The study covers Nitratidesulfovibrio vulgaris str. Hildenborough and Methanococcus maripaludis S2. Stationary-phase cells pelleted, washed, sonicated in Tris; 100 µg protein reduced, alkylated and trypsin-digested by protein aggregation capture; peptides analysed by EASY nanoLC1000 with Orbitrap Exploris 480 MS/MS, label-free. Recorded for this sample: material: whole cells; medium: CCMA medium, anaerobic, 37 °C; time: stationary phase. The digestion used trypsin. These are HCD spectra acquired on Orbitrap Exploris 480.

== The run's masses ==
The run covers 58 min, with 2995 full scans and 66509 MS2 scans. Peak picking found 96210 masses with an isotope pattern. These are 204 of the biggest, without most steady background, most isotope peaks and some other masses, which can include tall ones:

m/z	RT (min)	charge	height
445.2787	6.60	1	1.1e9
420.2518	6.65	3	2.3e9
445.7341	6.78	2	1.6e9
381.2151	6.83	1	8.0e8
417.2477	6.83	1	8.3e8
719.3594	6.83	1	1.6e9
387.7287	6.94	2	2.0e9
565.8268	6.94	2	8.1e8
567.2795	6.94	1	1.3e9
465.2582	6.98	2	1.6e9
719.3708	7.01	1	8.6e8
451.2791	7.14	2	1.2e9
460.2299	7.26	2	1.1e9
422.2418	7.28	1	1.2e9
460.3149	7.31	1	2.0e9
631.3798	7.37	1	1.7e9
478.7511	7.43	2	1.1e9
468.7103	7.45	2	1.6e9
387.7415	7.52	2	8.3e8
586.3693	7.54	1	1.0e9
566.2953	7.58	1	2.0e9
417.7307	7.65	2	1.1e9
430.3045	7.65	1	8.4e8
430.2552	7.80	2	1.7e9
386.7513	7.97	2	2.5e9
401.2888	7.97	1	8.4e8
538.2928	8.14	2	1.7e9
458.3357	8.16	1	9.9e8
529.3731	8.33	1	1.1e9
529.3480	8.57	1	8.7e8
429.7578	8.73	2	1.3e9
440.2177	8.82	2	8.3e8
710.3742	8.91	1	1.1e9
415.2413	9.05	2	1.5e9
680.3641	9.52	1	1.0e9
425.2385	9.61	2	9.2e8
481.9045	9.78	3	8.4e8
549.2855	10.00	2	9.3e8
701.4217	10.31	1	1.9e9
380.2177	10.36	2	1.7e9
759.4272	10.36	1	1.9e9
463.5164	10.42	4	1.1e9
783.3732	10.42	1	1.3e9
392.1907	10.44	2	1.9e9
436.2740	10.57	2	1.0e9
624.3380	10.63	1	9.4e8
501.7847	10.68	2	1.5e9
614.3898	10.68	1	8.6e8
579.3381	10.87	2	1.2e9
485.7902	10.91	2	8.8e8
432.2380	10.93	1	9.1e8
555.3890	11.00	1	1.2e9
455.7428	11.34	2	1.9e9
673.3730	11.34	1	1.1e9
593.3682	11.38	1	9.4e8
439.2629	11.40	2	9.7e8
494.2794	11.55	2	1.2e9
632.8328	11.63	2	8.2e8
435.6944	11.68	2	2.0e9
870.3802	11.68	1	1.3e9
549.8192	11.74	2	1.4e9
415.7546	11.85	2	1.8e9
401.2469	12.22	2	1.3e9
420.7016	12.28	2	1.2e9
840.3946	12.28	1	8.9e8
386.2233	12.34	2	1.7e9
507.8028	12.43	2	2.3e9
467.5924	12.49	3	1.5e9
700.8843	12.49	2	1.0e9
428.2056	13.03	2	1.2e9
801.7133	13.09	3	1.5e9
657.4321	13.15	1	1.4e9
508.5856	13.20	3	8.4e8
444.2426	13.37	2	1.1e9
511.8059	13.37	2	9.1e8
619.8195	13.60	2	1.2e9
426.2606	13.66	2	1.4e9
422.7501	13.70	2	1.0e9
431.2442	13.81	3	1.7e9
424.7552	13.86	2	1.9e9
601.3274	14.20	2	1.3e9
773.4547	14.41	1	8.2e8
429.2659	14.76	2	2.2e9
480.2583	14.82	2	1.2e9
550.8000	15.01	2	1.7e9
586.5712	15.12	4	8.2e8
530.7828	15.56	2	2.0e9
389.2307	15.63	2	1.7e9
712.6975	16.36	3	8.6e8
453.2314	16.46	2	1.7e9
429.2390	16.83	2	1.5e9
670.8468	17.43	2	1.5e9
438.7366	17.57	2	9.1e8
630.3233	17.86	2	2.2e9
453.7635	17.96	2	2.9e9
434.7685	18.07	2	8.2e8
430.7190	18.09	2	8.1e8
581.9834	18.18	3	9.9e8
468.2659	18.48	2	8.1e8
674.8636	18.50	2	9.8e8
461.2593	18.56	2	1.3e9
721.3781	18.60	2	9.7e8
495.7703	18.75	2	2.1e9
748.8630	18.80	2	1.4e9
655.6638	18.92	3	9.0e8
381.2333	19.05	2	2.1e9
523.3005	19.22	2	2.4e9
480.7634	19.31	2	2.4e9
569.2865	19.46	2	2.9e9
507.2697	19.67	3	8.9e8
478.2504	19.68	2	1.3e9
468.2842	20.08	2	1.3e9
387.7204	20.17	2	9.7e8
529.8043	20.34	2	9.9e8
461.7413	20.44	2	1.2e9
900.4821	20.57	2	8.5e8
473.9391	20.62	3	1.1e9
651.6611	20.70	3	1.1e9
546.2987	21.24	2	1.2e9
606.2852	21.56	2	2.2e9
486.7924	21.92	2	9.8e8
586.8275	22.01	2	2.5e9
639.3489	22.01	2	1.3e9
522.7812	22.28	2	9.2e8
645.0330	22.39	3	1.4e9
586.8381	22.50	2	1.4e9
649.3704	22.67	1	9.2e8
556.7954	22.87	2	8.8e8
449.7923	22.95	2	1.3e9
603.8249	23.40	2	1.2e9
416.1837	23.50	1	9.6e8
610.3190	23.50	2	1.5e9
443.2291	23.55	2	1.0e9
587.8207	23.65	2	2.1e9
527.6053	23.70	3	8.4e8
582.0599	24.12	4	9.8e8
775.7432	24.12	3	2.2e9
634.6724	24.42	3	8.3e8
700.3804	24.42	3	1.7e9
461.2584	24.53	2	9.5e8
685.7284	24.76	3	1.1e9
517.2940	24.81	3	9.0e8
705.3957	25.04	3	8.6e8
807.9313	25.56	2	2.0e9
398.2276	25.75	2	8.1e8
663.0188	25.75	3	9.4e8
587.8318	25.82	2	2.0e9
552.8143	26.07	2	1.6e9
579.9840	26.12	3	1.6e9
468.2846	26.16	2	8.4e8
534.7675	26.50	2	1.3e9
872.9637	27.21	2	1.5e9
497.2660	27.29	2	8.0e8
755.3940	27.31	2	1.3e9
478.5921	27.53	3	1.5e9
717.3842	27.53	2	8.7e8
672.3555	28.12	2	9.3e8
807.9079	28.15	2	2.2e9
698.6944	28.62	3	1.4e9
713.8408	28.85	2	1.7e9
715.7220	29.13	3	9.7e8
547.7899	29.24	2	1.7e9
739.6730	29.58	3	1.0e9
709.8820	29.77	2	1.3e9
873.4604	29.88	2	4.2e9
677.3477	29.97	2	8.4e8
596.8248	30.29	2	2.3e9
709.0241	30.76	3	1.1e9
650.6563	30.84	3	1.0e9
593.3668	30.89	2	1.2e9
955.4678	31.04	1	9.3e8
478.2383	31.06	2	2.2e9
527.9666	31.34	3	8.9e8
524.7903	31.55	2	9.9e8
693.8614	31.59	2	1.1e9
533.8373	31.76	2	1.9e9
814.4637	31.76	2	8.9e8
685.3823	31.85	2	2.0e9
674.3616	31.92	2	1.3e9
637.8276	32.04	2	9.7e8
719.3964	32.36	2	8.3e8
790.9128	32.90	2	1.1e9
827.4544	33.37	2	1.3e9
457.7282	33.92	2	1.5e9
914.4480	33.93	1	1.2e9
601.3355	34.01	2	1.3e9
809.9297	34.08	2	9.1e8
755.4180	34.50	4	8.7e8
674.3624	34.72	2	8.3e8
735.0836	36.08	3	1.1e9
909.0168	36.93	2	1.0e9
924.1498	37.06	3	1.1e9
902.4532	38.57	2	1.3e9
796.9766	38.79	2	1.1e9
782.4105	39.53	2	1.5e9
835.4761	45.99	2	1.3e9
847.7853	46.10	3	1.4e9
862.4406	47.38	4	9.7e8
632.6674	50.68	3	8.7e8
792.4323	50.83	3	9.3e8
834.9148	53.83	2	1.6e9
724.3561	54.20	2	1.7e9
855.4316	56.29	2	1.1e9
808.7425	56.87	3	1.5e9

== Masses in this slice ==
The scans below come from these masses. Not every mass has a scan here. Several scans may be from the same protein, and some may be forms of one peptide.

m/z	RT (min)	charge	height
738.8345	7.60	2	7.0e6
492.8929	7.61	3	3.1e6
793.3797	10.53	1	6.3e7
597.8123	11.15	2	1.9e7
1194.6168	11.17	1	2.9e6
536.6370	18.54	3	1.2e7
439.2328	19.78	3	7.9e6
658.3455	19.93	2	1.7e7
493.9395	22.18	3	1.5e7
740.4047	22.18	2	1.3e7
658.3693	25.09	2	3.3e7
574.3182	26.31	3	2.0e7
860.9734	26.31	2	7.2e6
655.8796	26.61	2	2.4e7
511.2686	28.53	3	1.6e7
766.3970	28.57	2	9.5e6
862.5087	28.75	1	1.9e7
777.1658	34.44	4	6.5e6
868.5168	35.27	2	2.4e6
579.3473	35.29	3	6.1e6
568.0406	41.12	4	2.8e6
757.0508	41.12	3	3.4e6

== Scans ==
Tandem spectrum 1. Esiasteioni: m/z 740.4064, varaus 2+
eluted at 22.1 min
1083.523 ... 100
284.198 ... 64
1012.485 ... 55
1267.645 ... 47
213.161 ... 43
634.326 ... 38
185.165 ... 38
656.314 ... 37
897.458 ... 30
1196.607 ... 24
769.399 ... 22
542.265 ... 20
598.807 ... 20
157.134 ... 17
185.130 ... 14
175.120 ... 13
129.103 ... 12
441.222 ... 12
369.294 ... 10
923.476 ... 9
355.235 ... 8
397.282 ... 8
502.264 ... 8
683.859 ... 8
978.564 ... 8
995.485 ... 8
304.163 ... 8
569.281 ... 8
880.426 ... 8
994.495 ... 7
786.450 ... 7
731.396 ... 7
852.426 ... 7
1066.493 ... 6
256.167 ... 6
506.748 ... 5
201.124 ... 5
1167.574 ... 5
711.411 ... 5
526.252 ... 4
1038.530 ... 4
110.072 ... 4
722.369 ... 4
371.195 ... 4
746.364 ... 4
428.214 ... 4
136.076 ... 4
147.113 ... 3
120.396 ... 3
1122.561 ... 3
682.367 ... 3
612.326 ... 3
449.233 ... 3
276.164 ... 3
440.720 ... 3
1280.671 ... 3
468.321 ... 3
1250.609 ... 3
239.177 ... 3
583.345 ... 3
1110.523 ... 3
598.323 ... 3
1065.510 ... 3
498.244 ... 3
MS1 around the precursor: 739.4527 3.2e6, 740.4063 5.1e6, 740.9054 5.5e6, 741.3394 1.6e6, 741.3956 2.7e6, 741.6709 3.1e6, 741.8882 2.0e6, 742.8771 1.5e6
Labelled peaks: 175.120 = y(1); 304.163 = y(2); 441.222 = y(3); 569.281 = y(4); 656.314 = y(5); 769.399 = y(6); 897.458 = y(7); 449.233 = y(7)^2+; 1012.485 = y(8); 506.748 = y(8)^2+; 1083.523 = y(9); 542.265 = y(9)^2+; 1196.607 = y(10); 598.807 = y(10)^2+; 1267.645 = y(11); 634.326 = y(11)^2+; 683.859 = y(12)^2+; 213.161 = b(2); 284.198 = b(3); 397.282 = b(4); 468.321 = b(5); 583.345 = b(6); 711.411 = b(7); 880.426 = y(7)-17; 440.720 = y(7)-17^2+; 1065.510 = y(9)-18; 1066.493 = y(9)-17; 1250.609 = y(11)-17; 185.165 = a(2); 731.396 = parent-18^2+; 157.134 = int(AI-28); 185.130 = int(AI); 201.124 = int(LS); 256.167 = int(AIA); 355.235 = int(VAIA); 371.195 = int(AIAD); 428.214 = int(IADQ); 110.072 = immonium H
ID: LVAIADQLSQHER
Certainty: 0.99
Competing matches: none in contention
Source protein: Ribonuclease R (rnr, Q728Y5, Nitratidesulfovibrio vulgaris)

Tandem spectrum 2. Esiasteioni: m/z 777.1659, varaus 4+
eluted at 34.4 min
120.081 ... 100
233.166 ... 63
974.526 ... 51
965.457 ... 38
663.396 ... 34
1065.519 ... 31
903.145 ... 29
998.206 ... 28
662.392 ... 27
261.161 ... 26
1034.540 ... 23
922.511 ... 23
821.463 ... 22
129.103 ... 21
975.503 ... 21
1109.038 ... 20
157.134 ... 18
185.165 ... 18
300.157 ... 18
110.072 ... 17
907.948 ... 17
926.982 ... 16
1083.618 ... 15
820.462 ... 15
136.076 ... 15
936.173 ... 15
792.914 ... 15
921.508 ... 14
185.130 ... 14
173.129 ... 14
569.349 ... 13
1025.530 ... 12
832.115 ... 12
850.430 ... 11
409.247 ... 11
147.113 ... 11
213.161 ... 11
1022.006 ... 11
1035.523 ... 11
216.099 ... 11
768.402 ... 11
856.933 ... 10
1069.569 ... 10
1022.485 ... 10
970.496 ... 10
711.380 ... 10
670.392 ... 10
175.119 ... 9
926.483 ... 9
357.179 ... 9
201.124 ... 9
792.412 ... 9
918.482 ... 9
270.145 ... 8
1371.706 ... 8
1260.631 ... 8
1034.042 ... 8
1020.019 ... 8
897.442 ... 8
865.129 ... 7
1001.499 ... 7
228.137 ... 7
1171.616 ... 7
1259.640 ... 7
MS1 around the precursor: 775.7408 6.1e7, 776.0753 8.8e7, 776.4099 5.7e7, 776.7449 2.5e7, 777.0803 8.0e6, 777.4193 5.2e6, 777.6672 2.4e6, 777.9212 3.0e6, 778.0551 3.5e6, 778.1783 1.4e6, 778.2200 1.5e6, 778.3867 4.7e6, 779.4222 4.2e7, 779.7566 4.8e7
Labelled peaks: 175.119 = y(1); 569.349 = y(5); 670.392 = y(6); 792.412 = y(14)^2+; 856.933 = y(15)^2+; 970.496 = y(17)^2+; 1020.019 = y(18)^2+; 832.115 = y(22)^3+; 865.129 = y(23)^3+; 903.145 = y(24)^3+; 936.173 = y(25)^3+; 185.130 = b(2); 300.157 = b(3); 228.137 = y(4)-17^2+; 768.402 = y(7)-17; 1260.631 = b(23)-17^2+; 157.134 = a(2); 357.179 = int(NLE); 792.914 = y(14)^2+ iso1
ID: LADVNVGRLEVNLELVREEGDDTPVPTR
Certainty: 0.90
Competing matches: none in contention
Source protein: Ribonuclease R (rnr, Q728Y5, Nitratidesulfovibrio vulgaris)
Probably mixed in: FLSQPFHVAETFTGTPGVYVK [z=3] - 147.113 = y(1); 261.161 = b(2); 409.247 = y(3); 662.392 = y(6); 820.462 = y(8); 921.508 = y(9)

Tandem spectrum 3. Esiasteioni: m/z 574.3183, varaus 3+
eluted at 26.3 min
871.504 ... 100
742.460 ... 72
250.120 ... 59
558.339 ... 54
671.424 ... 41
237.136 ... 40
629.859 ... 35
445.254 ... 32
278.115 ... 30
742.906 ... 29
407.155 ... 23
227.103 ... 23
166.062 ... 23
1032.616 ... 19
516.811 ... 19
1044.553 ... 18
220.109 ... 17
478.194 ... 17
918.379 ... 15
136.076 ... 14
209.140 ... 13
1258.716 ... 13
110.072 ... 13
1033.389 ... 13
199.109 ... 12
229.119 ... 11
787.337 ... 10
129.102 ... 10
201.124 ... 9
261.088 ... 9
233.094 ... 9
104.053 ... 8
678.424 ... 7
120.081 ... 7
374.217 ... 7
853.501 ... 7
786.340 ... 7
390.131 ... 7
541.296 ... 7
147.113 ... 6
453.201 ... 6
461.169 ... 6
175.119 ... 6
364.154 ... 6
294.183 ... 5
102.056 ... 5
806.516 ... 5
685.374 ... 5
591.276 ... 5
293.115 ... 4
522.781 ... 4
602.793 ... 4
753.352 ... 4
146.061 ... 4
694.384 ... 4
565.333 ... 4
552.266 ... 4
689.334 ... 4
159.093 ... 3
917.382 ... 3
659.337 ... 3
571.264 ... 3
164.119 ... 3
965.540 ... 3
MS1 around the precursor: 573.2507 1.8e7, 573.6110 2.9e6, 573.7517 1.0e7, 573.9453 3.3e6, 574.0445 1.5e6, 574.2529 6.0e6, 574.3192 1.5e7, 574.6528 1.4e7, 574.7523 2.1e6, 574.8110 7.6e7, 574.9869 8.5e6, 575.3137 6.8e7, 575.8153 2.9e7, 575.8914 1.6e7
Labelled peaks: 147.113 = y(1); 294.183 = y(2); 565.333 = y(5); 678.424 = y(6); 806.516 = y(7); 1032.616 = y(9); 516.811 = y(9)^2+; 1258.716 = y(11); 629.859 = y(11)^2+; 694.384 = y(12)^2+; 742.906 = y(13)^2+; 541.296 = y(14)^3+; 237.136 = b(2); 689.334 = b(6); 129.102 = y(1)-18; 685.374 = y(12)-18^2+; 209.140 = a(2); 453.201 = int(PEPE); 102.056 = immonium E; 110.072 = immonium H; 120.081 = immonium F
ID: VHPEPEPEKLSALFK
Certainty: 0.99
Competing matches: none in contention
Source protein: Ribonuclease R (rnr, Q728Y5, Nitratidesulfovibrio vulgaris)
Probably mixed in: NYEAILAQAR [z=2] - 175.119 = y(1); 278.115 = b(2); 374.217 = y(3); 407.155 = b(3); 445.254 = y(4); 478.194 = b(4); 558.339 = y(5); 591.276 = b(5); 671.424 = y(6); 742.460 = y(7); 871.504 = y(8)

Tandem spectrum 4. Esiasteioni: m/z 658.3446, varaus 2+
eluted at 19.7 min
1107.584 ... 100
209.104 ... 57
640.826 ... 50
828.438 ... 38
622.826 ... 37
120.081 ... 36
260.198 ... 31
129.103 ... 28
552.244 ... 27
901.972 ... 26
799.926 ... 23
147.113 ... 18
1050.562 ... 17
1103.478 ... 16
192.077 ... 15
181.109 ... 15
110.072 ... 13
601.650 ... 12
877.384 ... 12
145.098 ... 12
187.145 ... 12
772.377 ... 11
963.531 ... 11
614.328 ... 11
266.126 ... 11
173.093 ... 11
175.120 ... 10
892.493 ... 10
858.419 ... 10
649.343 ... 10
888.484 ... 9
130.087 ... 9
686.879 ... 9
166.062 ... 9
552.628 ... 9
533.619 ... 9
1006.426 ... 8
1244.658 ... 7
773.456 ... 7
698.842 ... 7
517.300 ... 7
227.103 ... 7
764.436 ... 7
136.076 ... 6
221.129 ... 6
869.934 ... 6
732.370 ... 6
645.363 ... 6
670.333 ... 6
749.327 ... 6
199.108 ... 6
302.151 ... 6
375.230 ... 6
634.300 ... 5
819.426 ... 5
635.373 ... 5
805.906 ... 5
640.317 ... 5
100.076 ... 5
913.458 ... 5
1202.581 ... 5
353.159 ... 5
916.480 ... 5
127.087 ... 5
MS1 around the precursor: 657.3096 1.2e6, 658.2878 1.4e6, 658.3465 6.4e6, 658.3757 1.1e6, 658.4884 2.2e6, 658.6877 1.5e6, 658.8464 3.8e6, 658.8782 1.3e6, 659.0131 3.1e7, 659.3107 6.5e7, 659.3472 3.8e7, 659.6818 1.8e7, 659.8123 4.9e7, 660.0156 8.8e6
Labelled peaks: 175.120 = y(1); 764.436 = y(6); 892.493 = y(7); 963.531 = y(8); 1050.562 = y(9); 1107.584 = y(10); 622.826 = y(11)^2+; 209.104 = b(2); 266.126 = b(3); 353.159 = b(4); 181.109 = a(2); 649.343 = parent-18^2+; 110.072 = immonium H; 120.081 = immonium F
ID: AHGSAQEFLISR
Certainty: 0.99
Competing matches: none in contention
Source protein: Ribonuclease R (rnr, Q728Y5, Nitratidesulfovibrio vulgaris)
Probably mixed in: ATFGPEKDQLDKQAADLK [z=3] - 147.113 = y(1); 173.093 = b(2); 260.198 = y(2); 517.300 = y(5); 645.363 = y(6); 773.456 = y(7); 888.484 = y(8); 1202.581 = b(11); 1244.658 = y(11)

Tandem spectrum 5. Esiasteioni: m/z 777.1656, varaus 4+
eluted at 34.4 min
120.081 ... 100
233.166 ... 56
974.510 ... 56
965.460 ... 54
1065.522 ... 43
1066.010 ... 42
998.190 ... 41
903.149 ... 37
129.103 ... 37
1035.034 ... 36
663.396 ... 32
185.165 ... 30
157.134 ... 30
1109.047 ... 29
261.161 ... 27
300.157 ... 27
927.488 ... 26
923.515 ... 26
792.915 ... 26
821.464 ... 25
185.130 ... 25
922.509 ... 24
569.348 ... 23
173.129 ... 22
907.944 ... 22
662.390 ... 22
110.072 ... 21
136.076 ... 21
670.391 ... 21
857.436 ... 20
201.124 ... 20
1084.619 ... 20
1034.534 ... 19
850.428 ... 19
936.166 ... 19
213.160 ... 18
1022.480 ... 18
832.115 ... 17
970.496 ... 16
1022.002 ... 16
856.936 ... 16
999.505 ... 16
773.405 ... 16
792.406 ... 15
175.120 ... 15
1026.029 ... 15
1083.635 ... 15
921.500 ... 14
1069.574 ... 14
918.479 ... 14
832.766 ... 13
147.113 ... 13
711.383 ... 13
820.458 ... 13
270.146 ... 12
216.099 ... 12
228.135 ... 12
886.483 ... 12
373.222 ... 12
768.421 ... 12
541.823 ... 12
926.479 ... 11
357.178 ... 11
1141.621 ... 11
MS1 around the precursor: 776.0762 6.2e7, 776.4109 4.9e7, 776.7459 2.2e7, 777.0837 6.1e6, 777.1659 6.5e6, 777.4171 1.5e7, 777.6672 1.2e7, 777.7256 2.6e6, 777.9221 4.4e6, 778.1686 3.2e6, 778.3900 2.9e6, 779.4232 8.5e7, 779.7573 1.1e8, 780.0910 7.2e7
Same precursor as scan 2 and at about the same time. Recurring here: scan 2's y(5), y(6), y(14)^2+, y(15)^2+, y(17)^2+, y(22)^3+, y(24)^3+ and y(25)^3+.
Labelled peaks: 175.120 = y(1); 373.222 = y(3); 569.348 = y(5); 670.391 = y(6); 792.406 = y(14)^2+; 856.936 = y(15)^2+; 970.496 = y(17)^2+; 832.115 = y(22)^3+; 903.149 = y(24)^3+; 936.166 = y(25)^3+; 974.510 = y(26)^3+; 998.190 = y(27)^3+; 185.130 = b(2); 300.157 = b(3); 228.135 = y(4)-17^2+; 157.134 = a(2); 357.178 = int(NLE); 857.436 = y(15)^2+ iso1
ID: LADVNVGRLEVNLELVREEGDDTPVPTR
Certainty: 0.90
Competing matches: none in contention
Source protein: Ribonuclease R (rnr, Q728Y5, Nitratidesulfovibrio vulgaris)

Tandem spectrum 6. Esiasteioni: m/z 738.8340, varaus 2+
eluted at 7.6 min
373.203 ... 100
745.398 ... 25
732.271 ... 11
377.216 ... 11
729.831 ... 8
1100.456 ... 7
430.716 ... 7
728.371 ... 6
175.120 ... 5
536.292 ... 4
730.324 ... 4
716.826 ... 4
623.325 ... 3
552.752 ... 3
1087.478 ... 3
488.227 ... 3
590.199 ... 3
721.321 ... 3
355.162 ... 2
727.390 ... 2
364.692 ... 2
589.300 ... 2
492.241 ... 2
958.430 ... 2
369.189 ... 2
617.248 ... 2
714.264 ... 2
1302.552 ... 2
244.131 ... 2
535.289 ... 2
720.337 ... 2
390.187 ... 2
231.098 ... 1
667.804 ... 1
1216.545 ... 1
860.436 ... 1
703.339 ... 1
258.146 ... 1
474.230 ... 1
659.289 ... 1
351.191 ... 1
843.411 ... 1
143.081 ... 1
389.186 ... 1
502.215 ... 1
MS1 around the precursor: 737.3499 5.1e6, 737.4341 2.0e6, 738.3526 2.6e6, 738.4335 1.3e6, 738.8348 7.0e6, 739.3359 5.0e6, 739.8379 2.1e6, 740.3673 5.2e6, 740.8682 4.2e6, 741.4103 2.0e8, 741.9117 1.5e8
Labelled peaks: 175.120 = y(1); 377.216 = y(3); 492.241 = y(4); 745.398 = y(6); 373.203 = y(6)^2+; 860.436 = y(7); 430.716 = y(7)^2+; 488.227 = y(8)^2+; 552.752 = y(9)^2+; 667.804 = y(11)^2+; 143.081 = b(2); 244.131 = b(3); 502.215 = b(5); 617.248 = b(6); 732.271 = b(7); 1100.456 = b(10); 1302.552 = b(12); 474.230 = y(4)-18; 727.390 = y(6)-18; 728.371 = y(6)-17; 364.692 = y(6)-17^2+; 843.411 = y(7)-17; 958.430 = y(8)-17; 1087.478 = y(9)-17; 659.289 = y(11)-17^2+; 355.162 = b(4)-18; 714.264 = b(7)-18; 729.831 = parent-18^2+; 730.324 = parent-17^2+; 231.098 = int(TE); 369.189 = int(DPR)
ID: AATEEDDPRDTTR
Certainty: 0.99
Competing matches: none in contention
Source protein: Ribonuclease R (rnr, Q728Y5, Nitratidesulfovibrio vulgaris)

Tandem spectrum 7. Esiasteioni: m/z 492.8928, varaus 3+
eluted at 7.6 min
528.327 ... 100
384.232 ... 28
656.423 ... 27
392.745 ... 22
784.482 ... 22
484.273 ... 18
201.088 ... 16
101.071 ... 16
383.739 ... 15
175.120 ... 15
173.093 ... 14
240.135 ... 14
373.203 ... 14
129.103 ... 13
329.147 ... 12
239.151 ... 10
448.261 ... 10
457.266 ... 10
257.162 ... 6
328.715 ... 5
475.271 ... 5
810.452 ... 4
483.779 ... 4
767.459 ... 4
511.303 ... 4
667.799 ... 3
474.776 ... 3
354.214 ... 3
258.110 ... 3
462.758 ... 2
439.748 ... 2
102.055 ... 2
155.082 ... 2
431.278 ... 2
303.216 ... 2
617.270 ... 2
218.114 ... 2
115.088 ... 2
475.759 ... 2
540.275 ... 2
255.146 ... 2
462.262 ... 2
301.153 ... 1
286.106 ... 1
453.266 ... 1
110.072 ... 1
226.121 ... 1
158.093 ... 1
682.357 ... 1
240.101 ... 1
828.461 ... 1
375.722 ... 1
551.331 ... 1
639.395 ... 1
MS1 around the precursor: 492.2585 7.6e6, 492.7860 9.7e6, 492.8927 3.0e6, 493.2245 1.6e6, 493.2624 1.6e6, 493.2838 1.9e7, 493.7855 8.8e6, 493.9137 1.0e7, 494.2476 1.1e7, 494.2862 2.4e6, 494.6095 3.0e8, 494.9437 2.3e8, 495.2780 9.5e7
Same neutral mass as scan 6, at another charge and at about the same time. Recurring here: that scan's y(1), y(6)^2+ and y(11)^2+.
Labelled peaks: 175.120 = y(1); 373.203 = y(6)^2+; 617.270 = y(10)^2+; 667.799 = y(11)^2+; 158.093 = y(1)-17; 226.121 = b(3)-18; 115.088 = a(2); 102.055 = immonium E
ID: AATEEDDPRDTTR
Certainty: 0.90
Competing matches: none in contention
Source protein: Ribonuclease R (rnr, Q728Y5, Nitratidesulfovibrio vulgaris)

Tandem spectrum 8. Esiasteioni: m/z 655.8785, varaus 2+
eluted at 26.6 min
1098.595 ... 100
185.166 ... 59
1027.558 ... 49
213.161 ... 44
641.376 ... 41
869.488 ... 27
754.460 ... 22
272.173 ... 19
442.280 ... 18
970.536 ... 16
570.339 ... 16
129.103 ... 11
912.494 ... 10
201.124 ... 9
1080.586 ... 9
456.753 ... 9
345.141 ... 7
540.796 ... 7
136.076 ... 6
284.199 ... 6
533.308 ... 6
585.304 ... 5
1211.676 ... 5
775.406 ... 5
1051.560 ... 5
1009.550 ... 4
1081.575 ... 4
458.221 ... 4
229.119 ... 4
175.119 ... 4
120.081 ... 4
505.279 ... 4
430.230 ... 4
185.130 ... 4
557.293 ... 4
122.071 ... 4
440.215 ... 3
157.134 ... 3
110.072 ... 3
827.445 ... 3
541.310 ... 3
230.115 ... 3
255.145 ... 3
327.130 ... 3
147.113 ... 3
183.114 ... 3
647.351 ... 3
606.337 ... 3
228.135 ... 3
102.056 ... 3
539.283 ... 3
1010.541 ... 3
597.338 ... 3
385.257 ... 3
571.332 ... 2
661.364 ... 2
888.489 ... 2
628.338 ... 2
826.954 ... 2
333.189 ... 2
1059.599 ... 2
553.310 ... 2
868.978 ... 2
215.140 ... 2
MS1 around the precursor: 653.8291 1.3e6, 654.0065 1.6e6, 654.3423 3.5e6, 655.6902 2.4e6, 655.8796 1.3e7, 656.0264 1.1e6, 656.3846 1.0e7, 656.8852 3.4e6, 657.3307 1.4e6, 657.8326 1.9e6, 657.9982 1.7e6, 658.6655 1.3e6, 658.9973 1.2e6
Labelled peaks: 175.119 = y(1); 272.173 = y(2); 385.257 = y(3); 442.280 = y(4); 570.339 = y(5); 641.376 = y(6); 754.460 = y(7); 970.536 = y(9); 1027.558 = y(10); 1098.595 = y(11); 1211.676 = y(12); 213.161 = b(2); 284.199 = b(3); 557.293 = b(6); 255.145 = y(2)-17; 553.310 = y(5)-17; 1009.550 = y(10)-18; 505.279 = y(10)-18^2+; 1080.586 = y(11)-18; 1081.575 = y(11)-17; 540.796 = y(11)-18^2+; 597.338 = y(12)-18^2+; 539.283 = b(6)-18; 185.166 = a(2); 157.134 = int(LA-28); 185.130 = int(LA); 201.124 = int(DI-28); 229.119 = int(DI); 230.115 = int(AGT); 345.141 = int(AGTD)
ID: VLAGTDIAQGLPR
Certainty: 0.99
Competing matches: none in contention
Source protein: Ribonuclease R (rnr, Q728Y5, Nitratidesulfovibrio vulgaris)

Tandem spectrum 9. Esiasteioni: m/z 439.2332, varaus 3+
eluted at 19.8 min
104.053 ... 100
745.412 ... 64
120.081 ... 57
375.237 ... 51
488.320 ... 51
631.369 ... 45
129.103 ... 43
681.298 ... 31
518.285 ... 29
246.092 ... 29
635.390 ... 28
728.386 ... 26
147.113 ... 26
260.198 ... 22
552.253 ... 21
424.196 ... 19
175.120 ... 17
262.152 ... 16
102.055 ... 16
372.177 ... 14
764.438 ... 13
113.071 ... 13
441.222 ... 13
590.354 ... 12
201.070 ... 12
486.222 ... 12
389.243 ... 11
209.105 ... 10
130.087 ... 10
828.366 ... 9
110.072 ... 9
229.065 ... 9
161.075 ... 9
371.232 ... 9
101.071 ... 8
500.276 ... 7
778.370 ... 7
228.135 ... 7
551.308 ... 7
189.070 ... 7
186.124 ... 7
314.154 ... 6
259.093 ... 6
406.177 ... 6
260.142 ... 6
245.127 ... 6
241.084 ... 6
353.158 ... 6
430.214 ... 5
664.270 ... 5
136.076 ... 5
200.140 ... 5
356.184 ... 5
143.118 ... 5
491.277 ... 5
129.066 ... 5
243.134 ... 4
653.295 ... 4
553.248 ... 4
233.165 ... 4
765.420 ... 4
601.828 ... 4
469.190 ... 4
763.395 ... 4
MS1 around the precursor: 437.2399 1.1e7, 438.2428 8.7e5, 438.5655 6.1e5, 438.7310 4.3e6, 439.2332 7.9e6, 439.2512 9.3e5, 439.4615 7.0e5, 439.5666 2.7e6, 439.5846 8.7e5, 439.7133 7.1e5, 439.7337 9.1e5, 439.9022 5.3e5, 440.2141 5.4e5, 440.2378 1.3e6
Same neutral mass as scan 4, at another charge and at about the same time. Shared peaks include scan 4's b(2), b(4), y(1) and y(6).
Labelled peaks: 175.120 = y(1); 262.152 = y(2); 375.237 = y(3); 488.320 = y(4); 635.390 = y(5); 764.438 = y(6); 209.105 = b(2); 353.158 = b(4); 424.196 = b(5); 552.253 = b(6); 681.298 = b(7); 828.366 = b(8); 245.127 = y(2)-17; 664.270 = b(7)-17; 101.071 = immonium Q; 102.055 = immonium E; 110.072 = immonium H; 120.081 = immonium F
ID: AHGSAQEFLISR
Certainty: 0.99
Competing matches: none in contention
Source protein: Ribonuclease R (rnr, Q728Y5, Nitratidesulfovibrio vulgaris)
Probably mixed in: MNIEEIK [z=2] - 147.113 = y(1); 246.092 = b(2); 260.198 = y(2); 389.243 = y(3); 518.285 = y(4); 631.369 = y(5); 745.412 = y(6)

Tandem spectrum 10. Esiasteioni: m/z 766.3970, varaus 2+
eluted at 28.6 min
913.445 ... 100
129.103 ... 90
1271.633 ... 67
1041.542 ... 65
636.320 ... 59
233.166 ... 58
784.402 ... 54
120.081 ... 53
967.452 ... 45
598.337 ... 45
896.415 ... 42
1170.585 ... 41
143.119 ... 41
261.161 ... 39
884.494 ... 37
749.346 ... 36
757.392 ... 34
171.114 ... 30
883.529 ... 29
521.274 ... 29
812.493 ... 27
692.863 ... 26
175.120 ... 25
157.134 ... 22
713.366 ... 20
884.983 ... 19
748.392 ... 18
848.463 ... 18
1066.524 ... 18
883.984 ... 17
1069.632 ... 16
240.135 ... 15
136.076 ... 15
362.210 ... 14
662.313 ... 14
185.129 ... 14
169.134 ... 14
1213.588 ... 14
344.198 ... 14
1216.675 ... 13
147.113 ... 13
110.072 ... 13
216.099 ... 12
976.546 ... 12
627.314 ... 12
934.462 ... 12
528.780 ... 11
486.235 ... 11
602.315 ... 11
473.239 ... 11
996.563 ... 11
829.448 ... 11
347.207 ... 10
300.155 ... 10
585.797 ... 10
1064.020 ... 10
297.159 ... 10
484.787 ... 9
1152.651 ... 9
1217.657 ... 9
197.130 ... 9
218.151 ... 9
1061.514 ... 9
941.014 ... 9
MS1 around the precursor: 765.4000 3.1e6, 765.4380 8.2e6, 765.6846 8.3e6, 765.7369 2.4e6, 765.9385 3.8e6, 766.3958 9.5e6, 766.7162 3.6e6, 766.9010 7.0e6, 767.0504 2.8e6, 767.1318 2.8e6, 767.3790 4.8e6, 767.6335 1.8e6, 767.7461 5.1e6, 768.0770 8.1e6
Labelled peaks: 175.120 = y(1); 598.337 = y(4); 713.366 = y(5); 784.402 = y(6); 913.445 = y(7); 1041.542 = y(8); 521.274 = y(8)^2+; 1170.585 = y(9); 585.797 = y(9)^2+; 1271.633 = y(10); 636.320 = y(10)^2+; 692.863 = y(11)^2+; 261.161 = b(2); 362.210 = b(3); 748.392 = b(6); 934.462 = b(8); 896.415 = y(7)-17; 627.314 = y(10)-18^2+; 344.198 = b(3)-18; 473.239 = b(4)-18; 233.166 = a(2); 757.392 = parent-18^2+; 120.081 = immonium F; 136.076 = immonium Y
ID: FLTEKEADFLYR
Certainty: 0.99
Competing matches: none in contention
Source protein: Ribonuclease R (rnr, Q728Y5, Nitratidesulfovibrio vulgaris)
Probably mixed in: AVEYAKDHGLFVAFSAEDATR [z=3] - 171.114 = b(2); 300.155 = b(3); 347.207 = y(3); 662.313 = y(6); 749.346 = y(7); 967.452 = y(9); 1066.524 = y(10); 1213.588 = y(11)

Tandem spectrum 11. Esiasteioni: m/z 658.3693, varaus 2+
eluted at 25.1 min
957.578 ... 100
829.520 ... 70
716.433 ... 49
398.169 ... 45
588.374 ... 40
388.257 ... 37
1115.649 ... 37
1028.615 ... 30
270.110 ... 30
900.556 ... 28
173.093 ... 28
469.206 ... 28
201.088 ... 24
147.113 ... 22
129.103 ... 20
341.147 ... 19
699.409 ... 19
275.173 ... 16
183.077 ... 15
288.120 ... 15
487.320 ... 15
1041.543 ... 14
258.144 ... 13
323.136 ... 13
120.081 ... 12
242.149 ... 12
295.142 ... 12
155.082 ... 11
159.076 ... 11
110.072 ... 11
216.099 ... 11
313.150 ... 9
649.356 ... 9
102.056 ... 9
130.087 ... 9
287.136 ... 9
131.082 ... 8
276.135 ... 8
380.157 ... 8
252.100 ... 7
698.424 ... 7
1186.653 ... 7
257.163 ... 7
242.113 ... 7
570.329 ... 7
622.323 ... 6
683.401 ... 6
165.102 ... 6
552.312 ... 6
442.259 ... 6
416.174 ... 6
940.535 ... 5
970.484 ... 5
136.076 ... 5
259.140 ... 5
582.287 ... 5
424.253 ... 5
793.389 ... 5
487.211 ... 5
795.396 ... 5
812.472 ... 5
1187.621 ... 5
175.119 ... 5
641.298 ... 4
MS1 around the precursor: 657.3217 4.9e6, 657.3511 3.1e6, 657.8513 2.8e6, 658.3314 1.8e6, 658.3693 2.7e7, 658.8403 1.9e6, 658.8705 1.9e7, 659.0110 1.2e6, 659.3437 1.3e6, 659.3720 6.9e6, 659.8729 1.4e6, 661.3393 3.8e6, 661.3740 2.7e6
Labelled peaks: 147.113 = y(1); 275.173 = y(2); 388.257 = y(3); 588.374 = y(5); 716.433 = y(6); 829.520 = y(7); 900.556 = y(8); 957.578 = y(9); 1028.615 = y(10); 1115.649 = y(11); 201.088 = b(2); 288.120 = b(3); 129.103 = y(1)-18; 130.087 = y(1)-17; 257.163 = y(2)-18; 258.144 = y(2)-17; 698.424 = y(6)-18; 699.409 = y(6)-17; 183.077 = b(2)-18; 270.110 = b(3)-18; 341.147 = b(4)-18; 398.169 = b(5)-18; 469.206 = b(6)-18; 582.287 = b(7)-18; 102.056 = a(1); 173.093 = a(2); 649.356 = parent-18^2+; 131.082 = int(AS-28); 159.076 = int(AS); 216.099 = int(SAG); 242.149 = int(LQ); 287.136 = int(ASAG)
ID: EASAGALQTVLQK
Certainty: 0.99
Competing matches: none in contention
Source protein: Ribonuclease R (rnr, Q728Y5, Nitratidesulfovibrio vulgaris)

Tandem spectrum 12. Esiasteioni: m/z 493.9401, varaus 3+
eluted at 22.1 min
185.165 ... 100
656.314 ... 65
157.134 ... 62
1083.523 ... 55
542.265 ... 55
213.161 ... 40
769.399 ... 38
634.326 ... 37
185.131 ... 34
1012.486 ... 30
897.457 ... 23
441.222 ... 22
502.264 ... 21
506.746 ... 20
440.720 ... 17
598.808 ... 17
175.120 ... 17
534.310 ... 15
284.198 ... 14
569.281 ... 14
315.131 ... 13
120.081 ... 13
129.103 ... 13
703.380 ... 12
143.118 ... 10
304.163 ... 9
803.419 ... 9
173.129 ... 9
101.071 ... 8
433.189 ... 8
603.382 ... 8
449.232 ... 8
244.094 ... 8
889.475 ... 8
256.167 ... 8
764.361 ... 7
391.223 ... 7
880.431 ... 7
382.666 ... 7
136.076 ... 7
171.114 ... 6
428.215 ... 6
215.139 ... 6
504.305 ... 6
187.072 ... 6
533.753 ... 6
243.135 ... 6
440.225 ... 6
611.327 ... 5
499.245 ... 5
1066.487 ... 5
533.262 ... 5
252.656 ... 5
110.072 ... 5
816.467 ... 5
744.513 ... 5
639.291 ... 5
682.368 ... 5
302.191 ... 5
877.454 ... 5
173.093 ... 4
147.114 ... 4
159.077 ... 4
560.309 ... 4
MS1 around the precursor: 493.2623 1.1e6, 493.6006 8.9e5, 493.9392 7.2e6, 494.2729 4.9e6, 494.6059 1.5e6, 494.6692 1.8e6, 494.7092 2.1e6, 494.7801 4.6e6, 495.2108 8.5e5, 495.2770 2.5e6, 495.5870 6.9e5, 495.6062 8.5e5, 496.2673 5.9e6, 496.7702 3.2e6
The same neutral mass as scan 1, at another charge and at about the same time. Shared peaks include that scan's y(7), y(7)^2+, y(8), y(8)^2+, y(9), y(9)^2+, y(10)^2+ and y(11)^2+.
Labelled peaks: 175.120 = y(1); 304.163 = y(2); 441.222 = y(3); 569.281 = y(4); 656.314 = y(5); 769.399 = y(6); 897.457 = y(7); 449.232 = y(7)^2+; 1012.486 = y(8); 506.746 = y(8)^2+; 1083.523 = y(9); 542.265 = y(9)^2+; 598.808 = y(10)^2+; 634.326 = y(11)^2+; 213.161 = b(2); 284.198 = b(3); 639.291 = y(5)-17; 880.431 = y(7)-17; 440.225 = y(7)-18^2+; 440.720 = y(7)-17^2+; 1066.487 = y(9)-17; 533.262 = y(9)-18^2+; 533.753 = y(9)-17^2+; 185.165 = a(2); 143.118 = int(VA-28); 157.134 = int(AI-28); 159.077 = int(AD-28); 171.114 = int(VA); 185.131 = int(AI); 187.072 = int(AD); 244.094 = int(DQ); 256.167 = int(AIA); 315.131 = int(ADQ); 428.215 = int(IADQ); 101.071 = immonium Q; 110.072 = immonium H
ID: LVAIADQLSQHER
Certainty: 0.99
Competing matches: none in contention
Source protein: Ribonuclease R (rnr, Q728Y5, Nitratidesulfovibrio vulgaris)

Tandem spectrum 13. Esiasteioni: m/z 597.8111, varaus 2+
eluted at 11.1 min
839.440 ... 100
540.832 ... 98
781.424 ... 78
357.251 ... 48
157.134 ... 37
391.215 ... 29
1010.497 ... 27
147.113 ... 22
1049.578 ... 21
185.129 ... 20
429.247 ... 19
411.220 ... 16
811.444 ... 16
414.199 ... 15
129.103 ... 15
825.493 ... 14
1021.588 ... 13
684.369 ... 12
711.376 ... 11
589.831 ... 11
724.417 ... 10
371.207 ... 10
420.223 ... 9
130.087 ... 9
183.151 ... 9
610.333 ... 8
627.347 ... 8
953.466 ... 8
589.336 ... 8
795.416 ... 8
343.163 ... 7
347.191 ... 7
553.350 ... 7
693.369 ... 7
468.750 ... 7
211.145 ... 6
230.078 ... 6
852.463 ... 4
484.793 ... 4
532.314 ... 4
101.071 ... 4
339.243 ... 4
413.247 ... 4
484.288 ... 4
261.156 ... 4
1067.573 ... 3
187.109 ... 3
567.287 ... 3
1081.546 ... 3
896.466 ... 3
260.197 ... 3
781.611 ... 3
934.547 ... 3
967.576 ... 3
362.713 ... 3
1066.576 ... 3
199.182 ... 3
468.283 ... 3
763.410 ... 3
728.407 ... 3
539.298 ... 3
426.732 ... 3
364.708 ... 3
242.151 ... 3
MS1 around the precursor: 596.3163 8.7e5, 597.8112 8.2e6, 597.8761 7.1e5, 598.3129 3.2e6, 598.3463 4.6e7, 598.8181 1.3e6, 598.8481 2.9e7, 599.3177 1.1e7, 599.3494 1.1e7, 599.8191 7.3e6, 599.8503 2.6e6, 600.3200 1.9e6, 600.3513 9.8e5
Labelled peaks: 147.113 = y(1); 261.156 = y(3); 429.247 = y(5); 627.347 = y(7); 684.369 = y(8); 781.424 = y(9); 391.215 = y(9)^2+; 953.466 = y(11); 1010.497 = y(12); 185.129 = b(2); 242.151 = b(3); 414.199 = b(5); 129.103 = y(1)-18; 130.087 = y(1)-17; 187.109 = y(2)-17; 763.410 = y(9)-18; 157.134 = a(2); 230.078 = int(GGD); 343.163 = int(LGGD)
ID: ALGGDPGPTPAGGK
Certainty: 0.99
Competing matches: none in contention
Source protein: Ribonuclease R (rnr, Q728Y5, Nitratidesulfovibrio vulgaris)
Probably mixed in: DVRPAATQPLK [z=2] - 260.197 = y(2); 357.251 = y(3); 371.207 = b(3); 539.298 = b(5); 610.333 = b(6); 711.376 = b(7); 839.440 = b(8); 1049.578 = b(10)

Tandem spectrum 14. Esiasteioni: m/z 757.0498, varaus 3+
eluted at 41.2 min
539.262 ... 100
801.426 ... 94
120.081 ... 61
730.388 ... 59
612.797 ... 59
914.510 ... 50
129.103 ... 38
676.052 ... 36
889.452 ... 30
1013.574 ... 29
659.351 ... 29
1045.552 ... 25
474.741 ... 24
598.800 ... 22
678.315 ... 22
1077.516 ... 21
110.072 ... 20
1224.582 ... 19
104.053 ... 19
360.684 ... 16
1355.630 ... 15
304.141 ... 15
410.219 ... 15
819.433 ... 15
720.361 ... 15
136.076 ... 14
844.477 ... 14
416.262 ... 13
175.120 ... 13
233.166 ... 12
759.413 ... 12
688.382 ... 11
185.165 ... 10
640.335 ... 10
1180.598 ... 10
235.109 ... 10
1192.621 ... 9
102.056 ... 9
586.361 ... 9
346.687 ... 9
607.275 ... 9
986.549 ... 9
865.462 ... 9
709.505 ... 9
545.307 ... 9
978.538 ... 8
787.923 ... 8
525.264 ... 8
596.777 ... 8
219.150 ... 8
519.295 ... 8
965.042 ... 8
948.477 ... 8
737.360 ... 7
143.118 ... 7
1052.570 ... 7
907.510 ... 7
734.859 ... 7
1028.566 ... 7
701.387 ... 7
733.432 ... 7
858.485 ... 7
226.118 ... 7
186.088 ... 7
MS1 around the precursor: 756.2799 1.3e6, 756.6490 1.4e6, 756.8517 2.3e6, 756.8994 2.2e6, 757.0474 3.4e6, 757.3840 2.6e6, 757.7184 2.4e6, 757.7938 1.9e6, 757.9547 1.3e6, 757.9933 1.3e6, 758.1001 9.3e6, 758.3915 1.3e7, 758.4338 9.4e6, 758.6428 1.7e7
Labelled peaks: 175.120 = y(1); 416.262 = y(4); 545.307 = y(5); 659.351 = y(6); 730.388 = y(7); 801.426 = y(8); 914.510 = y(9); 1045.552 = y(10); 1192.621 = y(11); 607.275 = b(5); 304.141 = b(5)^2+; 720.361 = b(6); 360.684 = b(6)^2+; 819.433 = b(7); 410.219 = b(7)^2+; 948.477 = b(8); 474.741 = b(8)^2+; 1077.516 = b(9); 539.262 = b(9)^2+; 1224.582 = b(10); 612.797 = b(10)^2+; 1355.630 = b(11); 678.315 = b(11)^2+; 734.859 = b(12)^2+; 186.088 = int(AN); 102.056 = immonium E; 104.053 = immonium M; 110.072 = immonium H; 120.081 = immonium F
ID: HFGHQIVEEFMIAANEAVAR
Certainty: 0.99
Competing matches: none in contention
Source protein: Ribonuclease R (rnr, Q728Y5, Nitratidesulfovibrio vulgaris)

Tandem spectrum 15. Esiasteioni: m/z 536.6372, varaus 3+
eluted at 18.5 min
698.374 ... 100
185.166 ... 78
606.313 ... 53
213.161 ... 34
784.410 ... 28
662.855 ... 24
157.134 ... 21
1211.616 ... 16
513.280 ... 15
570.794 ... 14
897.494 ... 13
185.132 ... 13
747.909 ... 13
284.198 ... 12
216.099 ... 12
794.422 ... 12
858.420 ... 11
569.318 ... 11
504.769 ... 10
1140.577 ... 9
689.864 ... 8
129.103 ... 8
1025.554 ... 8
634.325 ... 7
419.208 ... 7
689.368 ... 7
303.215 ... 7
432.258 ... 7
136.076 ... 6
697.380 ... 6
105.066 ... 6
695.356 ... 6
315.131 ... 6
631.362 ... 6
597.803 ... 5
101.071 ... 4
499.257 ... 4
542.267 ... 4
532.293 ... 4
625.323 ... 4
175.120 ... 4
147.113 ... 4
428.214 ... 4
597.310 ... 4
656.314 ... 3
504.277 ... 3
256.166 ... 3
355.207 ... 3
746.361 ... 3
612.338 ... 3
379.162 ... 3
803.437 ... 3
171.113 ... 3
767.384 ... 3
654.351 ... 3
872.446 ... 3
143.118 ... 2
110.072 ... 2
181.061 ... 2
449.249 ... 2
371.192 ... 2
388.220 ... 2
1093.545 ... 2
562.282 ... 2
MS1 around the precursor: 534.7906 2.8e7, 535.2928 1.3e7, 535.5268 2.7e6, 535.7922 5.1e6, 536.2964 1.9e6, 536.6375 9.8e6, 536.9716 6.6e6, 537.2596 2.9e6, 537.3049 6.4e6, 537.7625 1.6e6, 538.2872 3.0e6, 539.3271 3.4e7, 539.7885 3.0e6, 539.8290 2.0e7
Relative to scan 12, the neutral mass is about 128.09 Da heavier. Shared peaks include that scan's b(2) and b(3). Moved by the same mass: that scan's y(1) to 303.215 (y(2) here), y(2) to 432.258 (y(3) here), y(3) to 569.318 (y(4) here), y(4) to 697.380 (y(5) here), y(5) to 784.410 (y(6) here).
Labelled peaks: 147.113 = y(1); 303.215 = y(2); 432.258 = y(3); 569.318 = y(4); 697.380 = y(5); 784.410 = y(6); 897.494 = y(7); 449.249 = y(7)^2+; 1025.554 = y(8); 513.280 = y(8)^2+; 1140.577 = y(9); 570.794 = y(9)^2+; 1211.616 = y(10); 606.313 = y(10)^2+; 662.855 = y(11)^2+; 698.374 = y(12)^2+; 747.909 = y(13)^2+; 213.161 = b(2); 284.198 = b(3); 129.103 = y(1)-18; 767.384 = y(6)-17; 504.277 = y(8)-18^2+; 504.769 = y(8)-17^2+; 562.282 = y(9)-17^2+; 597.310 = y(10)-18^2+; 597.803 = y(10)-17^2+; 689.368 = y(12)-18^2+; 689.864 = y(12)-17^2+; 185.166 = a(2); 143.118 = int(VA-28); 171.113 = int(VA); 216.099 = int(SQ); 256.166 = int(AIA); 315.131 = int(ADQ); 371.192 = int(AIAD); 428.214 = int(IADQ); 101.071 = immonium Q; 110.072 = immonium H
ID: LVAIADQLSQHERK
Certainty: 0.99
Competing matches: none in contention
Source protein: Ribonuclease R (rnr, Q728Y5, Nitratidesulfovibrio vulgaris)

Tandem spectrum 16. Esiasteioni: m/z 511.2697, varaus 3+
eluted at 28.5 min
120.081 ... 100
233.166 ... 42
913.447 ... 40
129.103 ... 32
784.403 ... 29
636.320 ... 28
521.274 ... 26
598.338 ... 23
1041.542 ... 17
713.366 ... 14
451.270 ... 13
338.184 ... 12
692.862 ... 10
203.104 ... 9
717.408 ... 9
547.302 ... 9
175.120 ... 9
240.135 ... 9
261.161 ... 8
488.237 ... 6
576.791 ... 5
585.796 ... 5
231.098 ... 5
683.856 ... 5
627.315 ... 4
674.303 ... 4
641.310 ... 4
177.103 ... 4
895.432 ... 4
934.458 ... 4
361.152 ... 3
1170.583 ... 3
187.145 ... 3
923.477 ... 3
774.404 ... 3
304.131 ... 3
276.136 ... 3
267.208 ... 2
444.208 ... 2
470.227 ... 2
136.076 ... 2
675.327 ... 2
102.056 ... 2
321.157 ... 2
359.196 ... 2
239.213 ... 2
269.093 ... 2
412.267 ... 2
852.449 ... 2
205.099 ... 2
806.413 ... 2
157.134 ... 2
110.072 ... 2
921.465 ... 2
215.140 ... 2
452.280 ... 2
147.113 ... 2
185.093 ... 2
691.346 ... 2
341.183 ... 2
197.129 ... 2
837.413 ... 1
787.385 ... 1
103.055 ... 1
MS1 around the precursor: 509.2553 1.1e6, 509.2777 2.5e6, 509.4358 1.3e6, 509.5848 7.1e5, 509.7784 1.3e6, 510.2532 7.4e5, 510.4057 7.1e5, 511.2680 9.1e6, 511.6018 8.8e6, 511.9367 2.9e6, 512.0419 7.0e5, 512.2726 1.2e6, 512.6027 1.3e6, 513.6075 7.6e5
The same neutral mass as scan 10, at another charge and at about the same time. Recurring here: scan 10's y(6), y(7), y(8), y(8)^2+, y(9), y(9)^2+, y(10)^2+ and y(11)^2+.
Labelled peaks: 175.120 = y(1); 338.184 = y(2); 451.270 = y(3); 598.338 = y(4); 713.366 = y(5); 784.403 = y(6); 913.447 = y(7); 1041.542 = y(8); 521.274 = y(8)^2+; 1170.583 = y(9); 585.796 = y(9)^2+; 636.320 = y(10)^2+; 692.862 = y(11)^2+; 261.161 = b(2); 934.458 = b(8); 321.157 = y(2)-17; 895.432 = y(7)-18; 576.791 = y(9)-18^2+; 627.315 = y(10)-18^2+; 683.856 = y(11)-18^2+; 233.166 = a(2); 187.145 = int(LT-28); 197.129 = int(LT-18); 203.104 = int(TE-28); 215.140 = int(LT); 231.098 = int(TE); 341.183 = int(TEK-18); 359.196 = int(TEK); 444.208 = int(KEAD); 488.237 = int(TEKE); 102.056 = immonium E; 120.081 = immonium F; 136.076 = immonium Y
ID: FLTEKEADFLYR
Certainty: 0.99
Competing matches: none in contention
Source protein: Ribonuclease R (rnr, Q728Y5, Nitratidesulfovibrio vulgaris)

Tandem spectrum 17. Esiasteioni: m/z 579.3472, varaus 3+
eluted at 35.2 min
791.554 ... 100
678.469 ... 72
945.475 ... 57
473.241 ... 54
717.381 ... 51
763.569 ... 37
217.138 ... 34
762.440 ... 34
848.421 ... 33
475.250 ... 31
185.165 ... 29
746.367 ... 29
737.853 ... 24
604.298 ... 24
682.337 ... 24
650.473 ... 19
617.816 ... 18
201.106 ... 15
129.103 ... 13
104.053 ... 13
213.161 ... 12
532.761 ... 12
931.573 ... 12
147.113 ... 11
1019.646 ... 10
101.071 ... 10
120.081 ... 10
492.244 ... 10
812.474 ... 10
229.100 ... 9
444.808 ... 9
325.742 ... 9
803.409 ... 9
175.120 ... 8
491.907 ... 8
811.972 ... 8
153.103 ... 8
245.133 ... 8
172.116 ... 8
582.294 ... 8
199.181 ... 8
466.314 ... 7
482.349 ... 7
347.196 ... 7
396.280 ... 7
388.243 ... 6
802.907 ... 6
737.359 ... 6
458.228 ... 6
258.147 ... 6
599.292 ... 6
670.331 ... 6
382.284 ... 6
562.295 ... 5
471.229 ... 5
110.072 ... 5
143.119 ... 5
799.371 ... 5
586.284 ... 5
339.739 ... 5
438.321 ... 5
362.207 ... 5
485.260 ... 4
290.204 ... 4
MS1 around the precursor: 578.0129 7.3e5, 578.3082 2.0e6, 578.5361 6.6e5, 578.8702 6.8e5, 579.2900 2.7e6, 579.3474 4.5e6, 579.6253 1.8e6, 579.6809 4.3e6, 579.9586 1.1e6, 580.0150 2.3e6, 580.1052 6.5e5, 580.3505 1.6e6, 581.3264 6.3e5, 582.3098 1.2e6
Labelled peaks: 147.113 = y(1); 347.196 = y(3); 475.250 = y(4); 604.298 = y(5); 717.381 = y(6); 848.421 = y(7); 945.475 = y(8); 473.241 = y(8)^2+; 762.440 = y(13)^2+; 811.972 = y(14)^2+; 213.161 = b(2); 482.349 = b(4); 290.204 = b(5)^2+; 678.469 = b(6); 339.739 = b(6)^2+; 791.554 = b(7); 396.280 = b(7)^2+; 444.808 = b(8)^2+; 1019.646 = b(9); 129.103 = y(1)-18; 258.147 = y(2)-18; 458.228 = y(4)-17; 586.284 = y(5)-18; 185.165 = a(2); 650.473 = a(6); 201.106 = int(PM-28); 217.138 = int(ML-28); 229.100 = int(PM); 245.133 = int(ML); 466.314 = int(VLRP); 471.229 = int(PMLE); 599.292 = int(PMLEQ); 101.071 = immonium Q; 104.053 = immonium M; 812.474 = y(14)^2+ iso1
ID: LVLRPVLPMLEQAEK
Certainty: 0.99
Competing matches: none in contention
Source protein: Ribonuclease R (rnr, Q728Y5, Nitratidesulfovibrio vulgaris)

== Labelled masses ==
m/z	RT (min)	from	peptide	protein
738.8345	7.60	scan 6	AATEEDDPRDTTR	rnr
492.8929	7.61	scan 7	AATEEDDPRDTTR	rnr
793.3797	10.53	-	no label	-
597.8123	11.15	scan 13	ALGGDPGPTPAGGK	rnr
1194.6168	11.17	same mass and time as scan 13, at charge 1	ALGGDPGPTPAGGK	rnr
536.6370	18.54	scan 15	LVAIADQLSQHERK	rnr
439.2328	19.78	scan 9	AHGSAQEFLISR	rnr
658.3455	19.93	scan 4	AHGSAQEFLISR	rnr
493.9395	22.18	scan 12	LVAIADQLSQHER	rnr
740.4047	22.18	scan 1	LVAIADQLSQHER	rnr
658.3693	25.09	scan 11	EASAGALQTVLQK	rnr
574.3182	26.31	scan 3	VHPEPEPEKLSALFK	rnr
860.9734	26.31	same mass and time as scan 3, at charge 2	VHPEPEPEKLSALFK	rnr
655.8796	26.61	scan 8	VLAGTDIAQGLPR	rnr
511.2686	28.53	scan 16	FLTEKEADFLYR	rnr
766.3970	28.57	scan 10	FLTEKEADFLYR	rnr
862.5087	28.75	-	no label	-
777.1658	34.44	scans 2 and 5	LADVNVGRLEVNLELVREEGDDTPVPTR	rnr
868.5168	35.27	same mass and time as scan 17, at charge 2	LVLRPVLPMLEQAEK	rnr
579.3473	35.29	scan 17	LVLRPVLPMLEQAEK	rnr
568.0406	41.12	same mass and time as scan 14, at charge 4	HFGHQIVEEFMIAANEAVAR	rnr
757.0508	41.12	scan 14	HFGHQIVEEFMIAANEAVAR	rnr

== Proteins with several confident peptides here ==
- Scans 1, 2, 3, 4, 5, 6, 7, 8, 9, 10, 11, 12, 13, 14, 15, 16 and 17: 12 peptides of Ribonuclease R (rnr, Q728Y5, Nitratidesulfovibrio vulgaris). These scans cover residues 395-409, 450-534, 582-609, 697-724 and 784-796 of its 886 residues.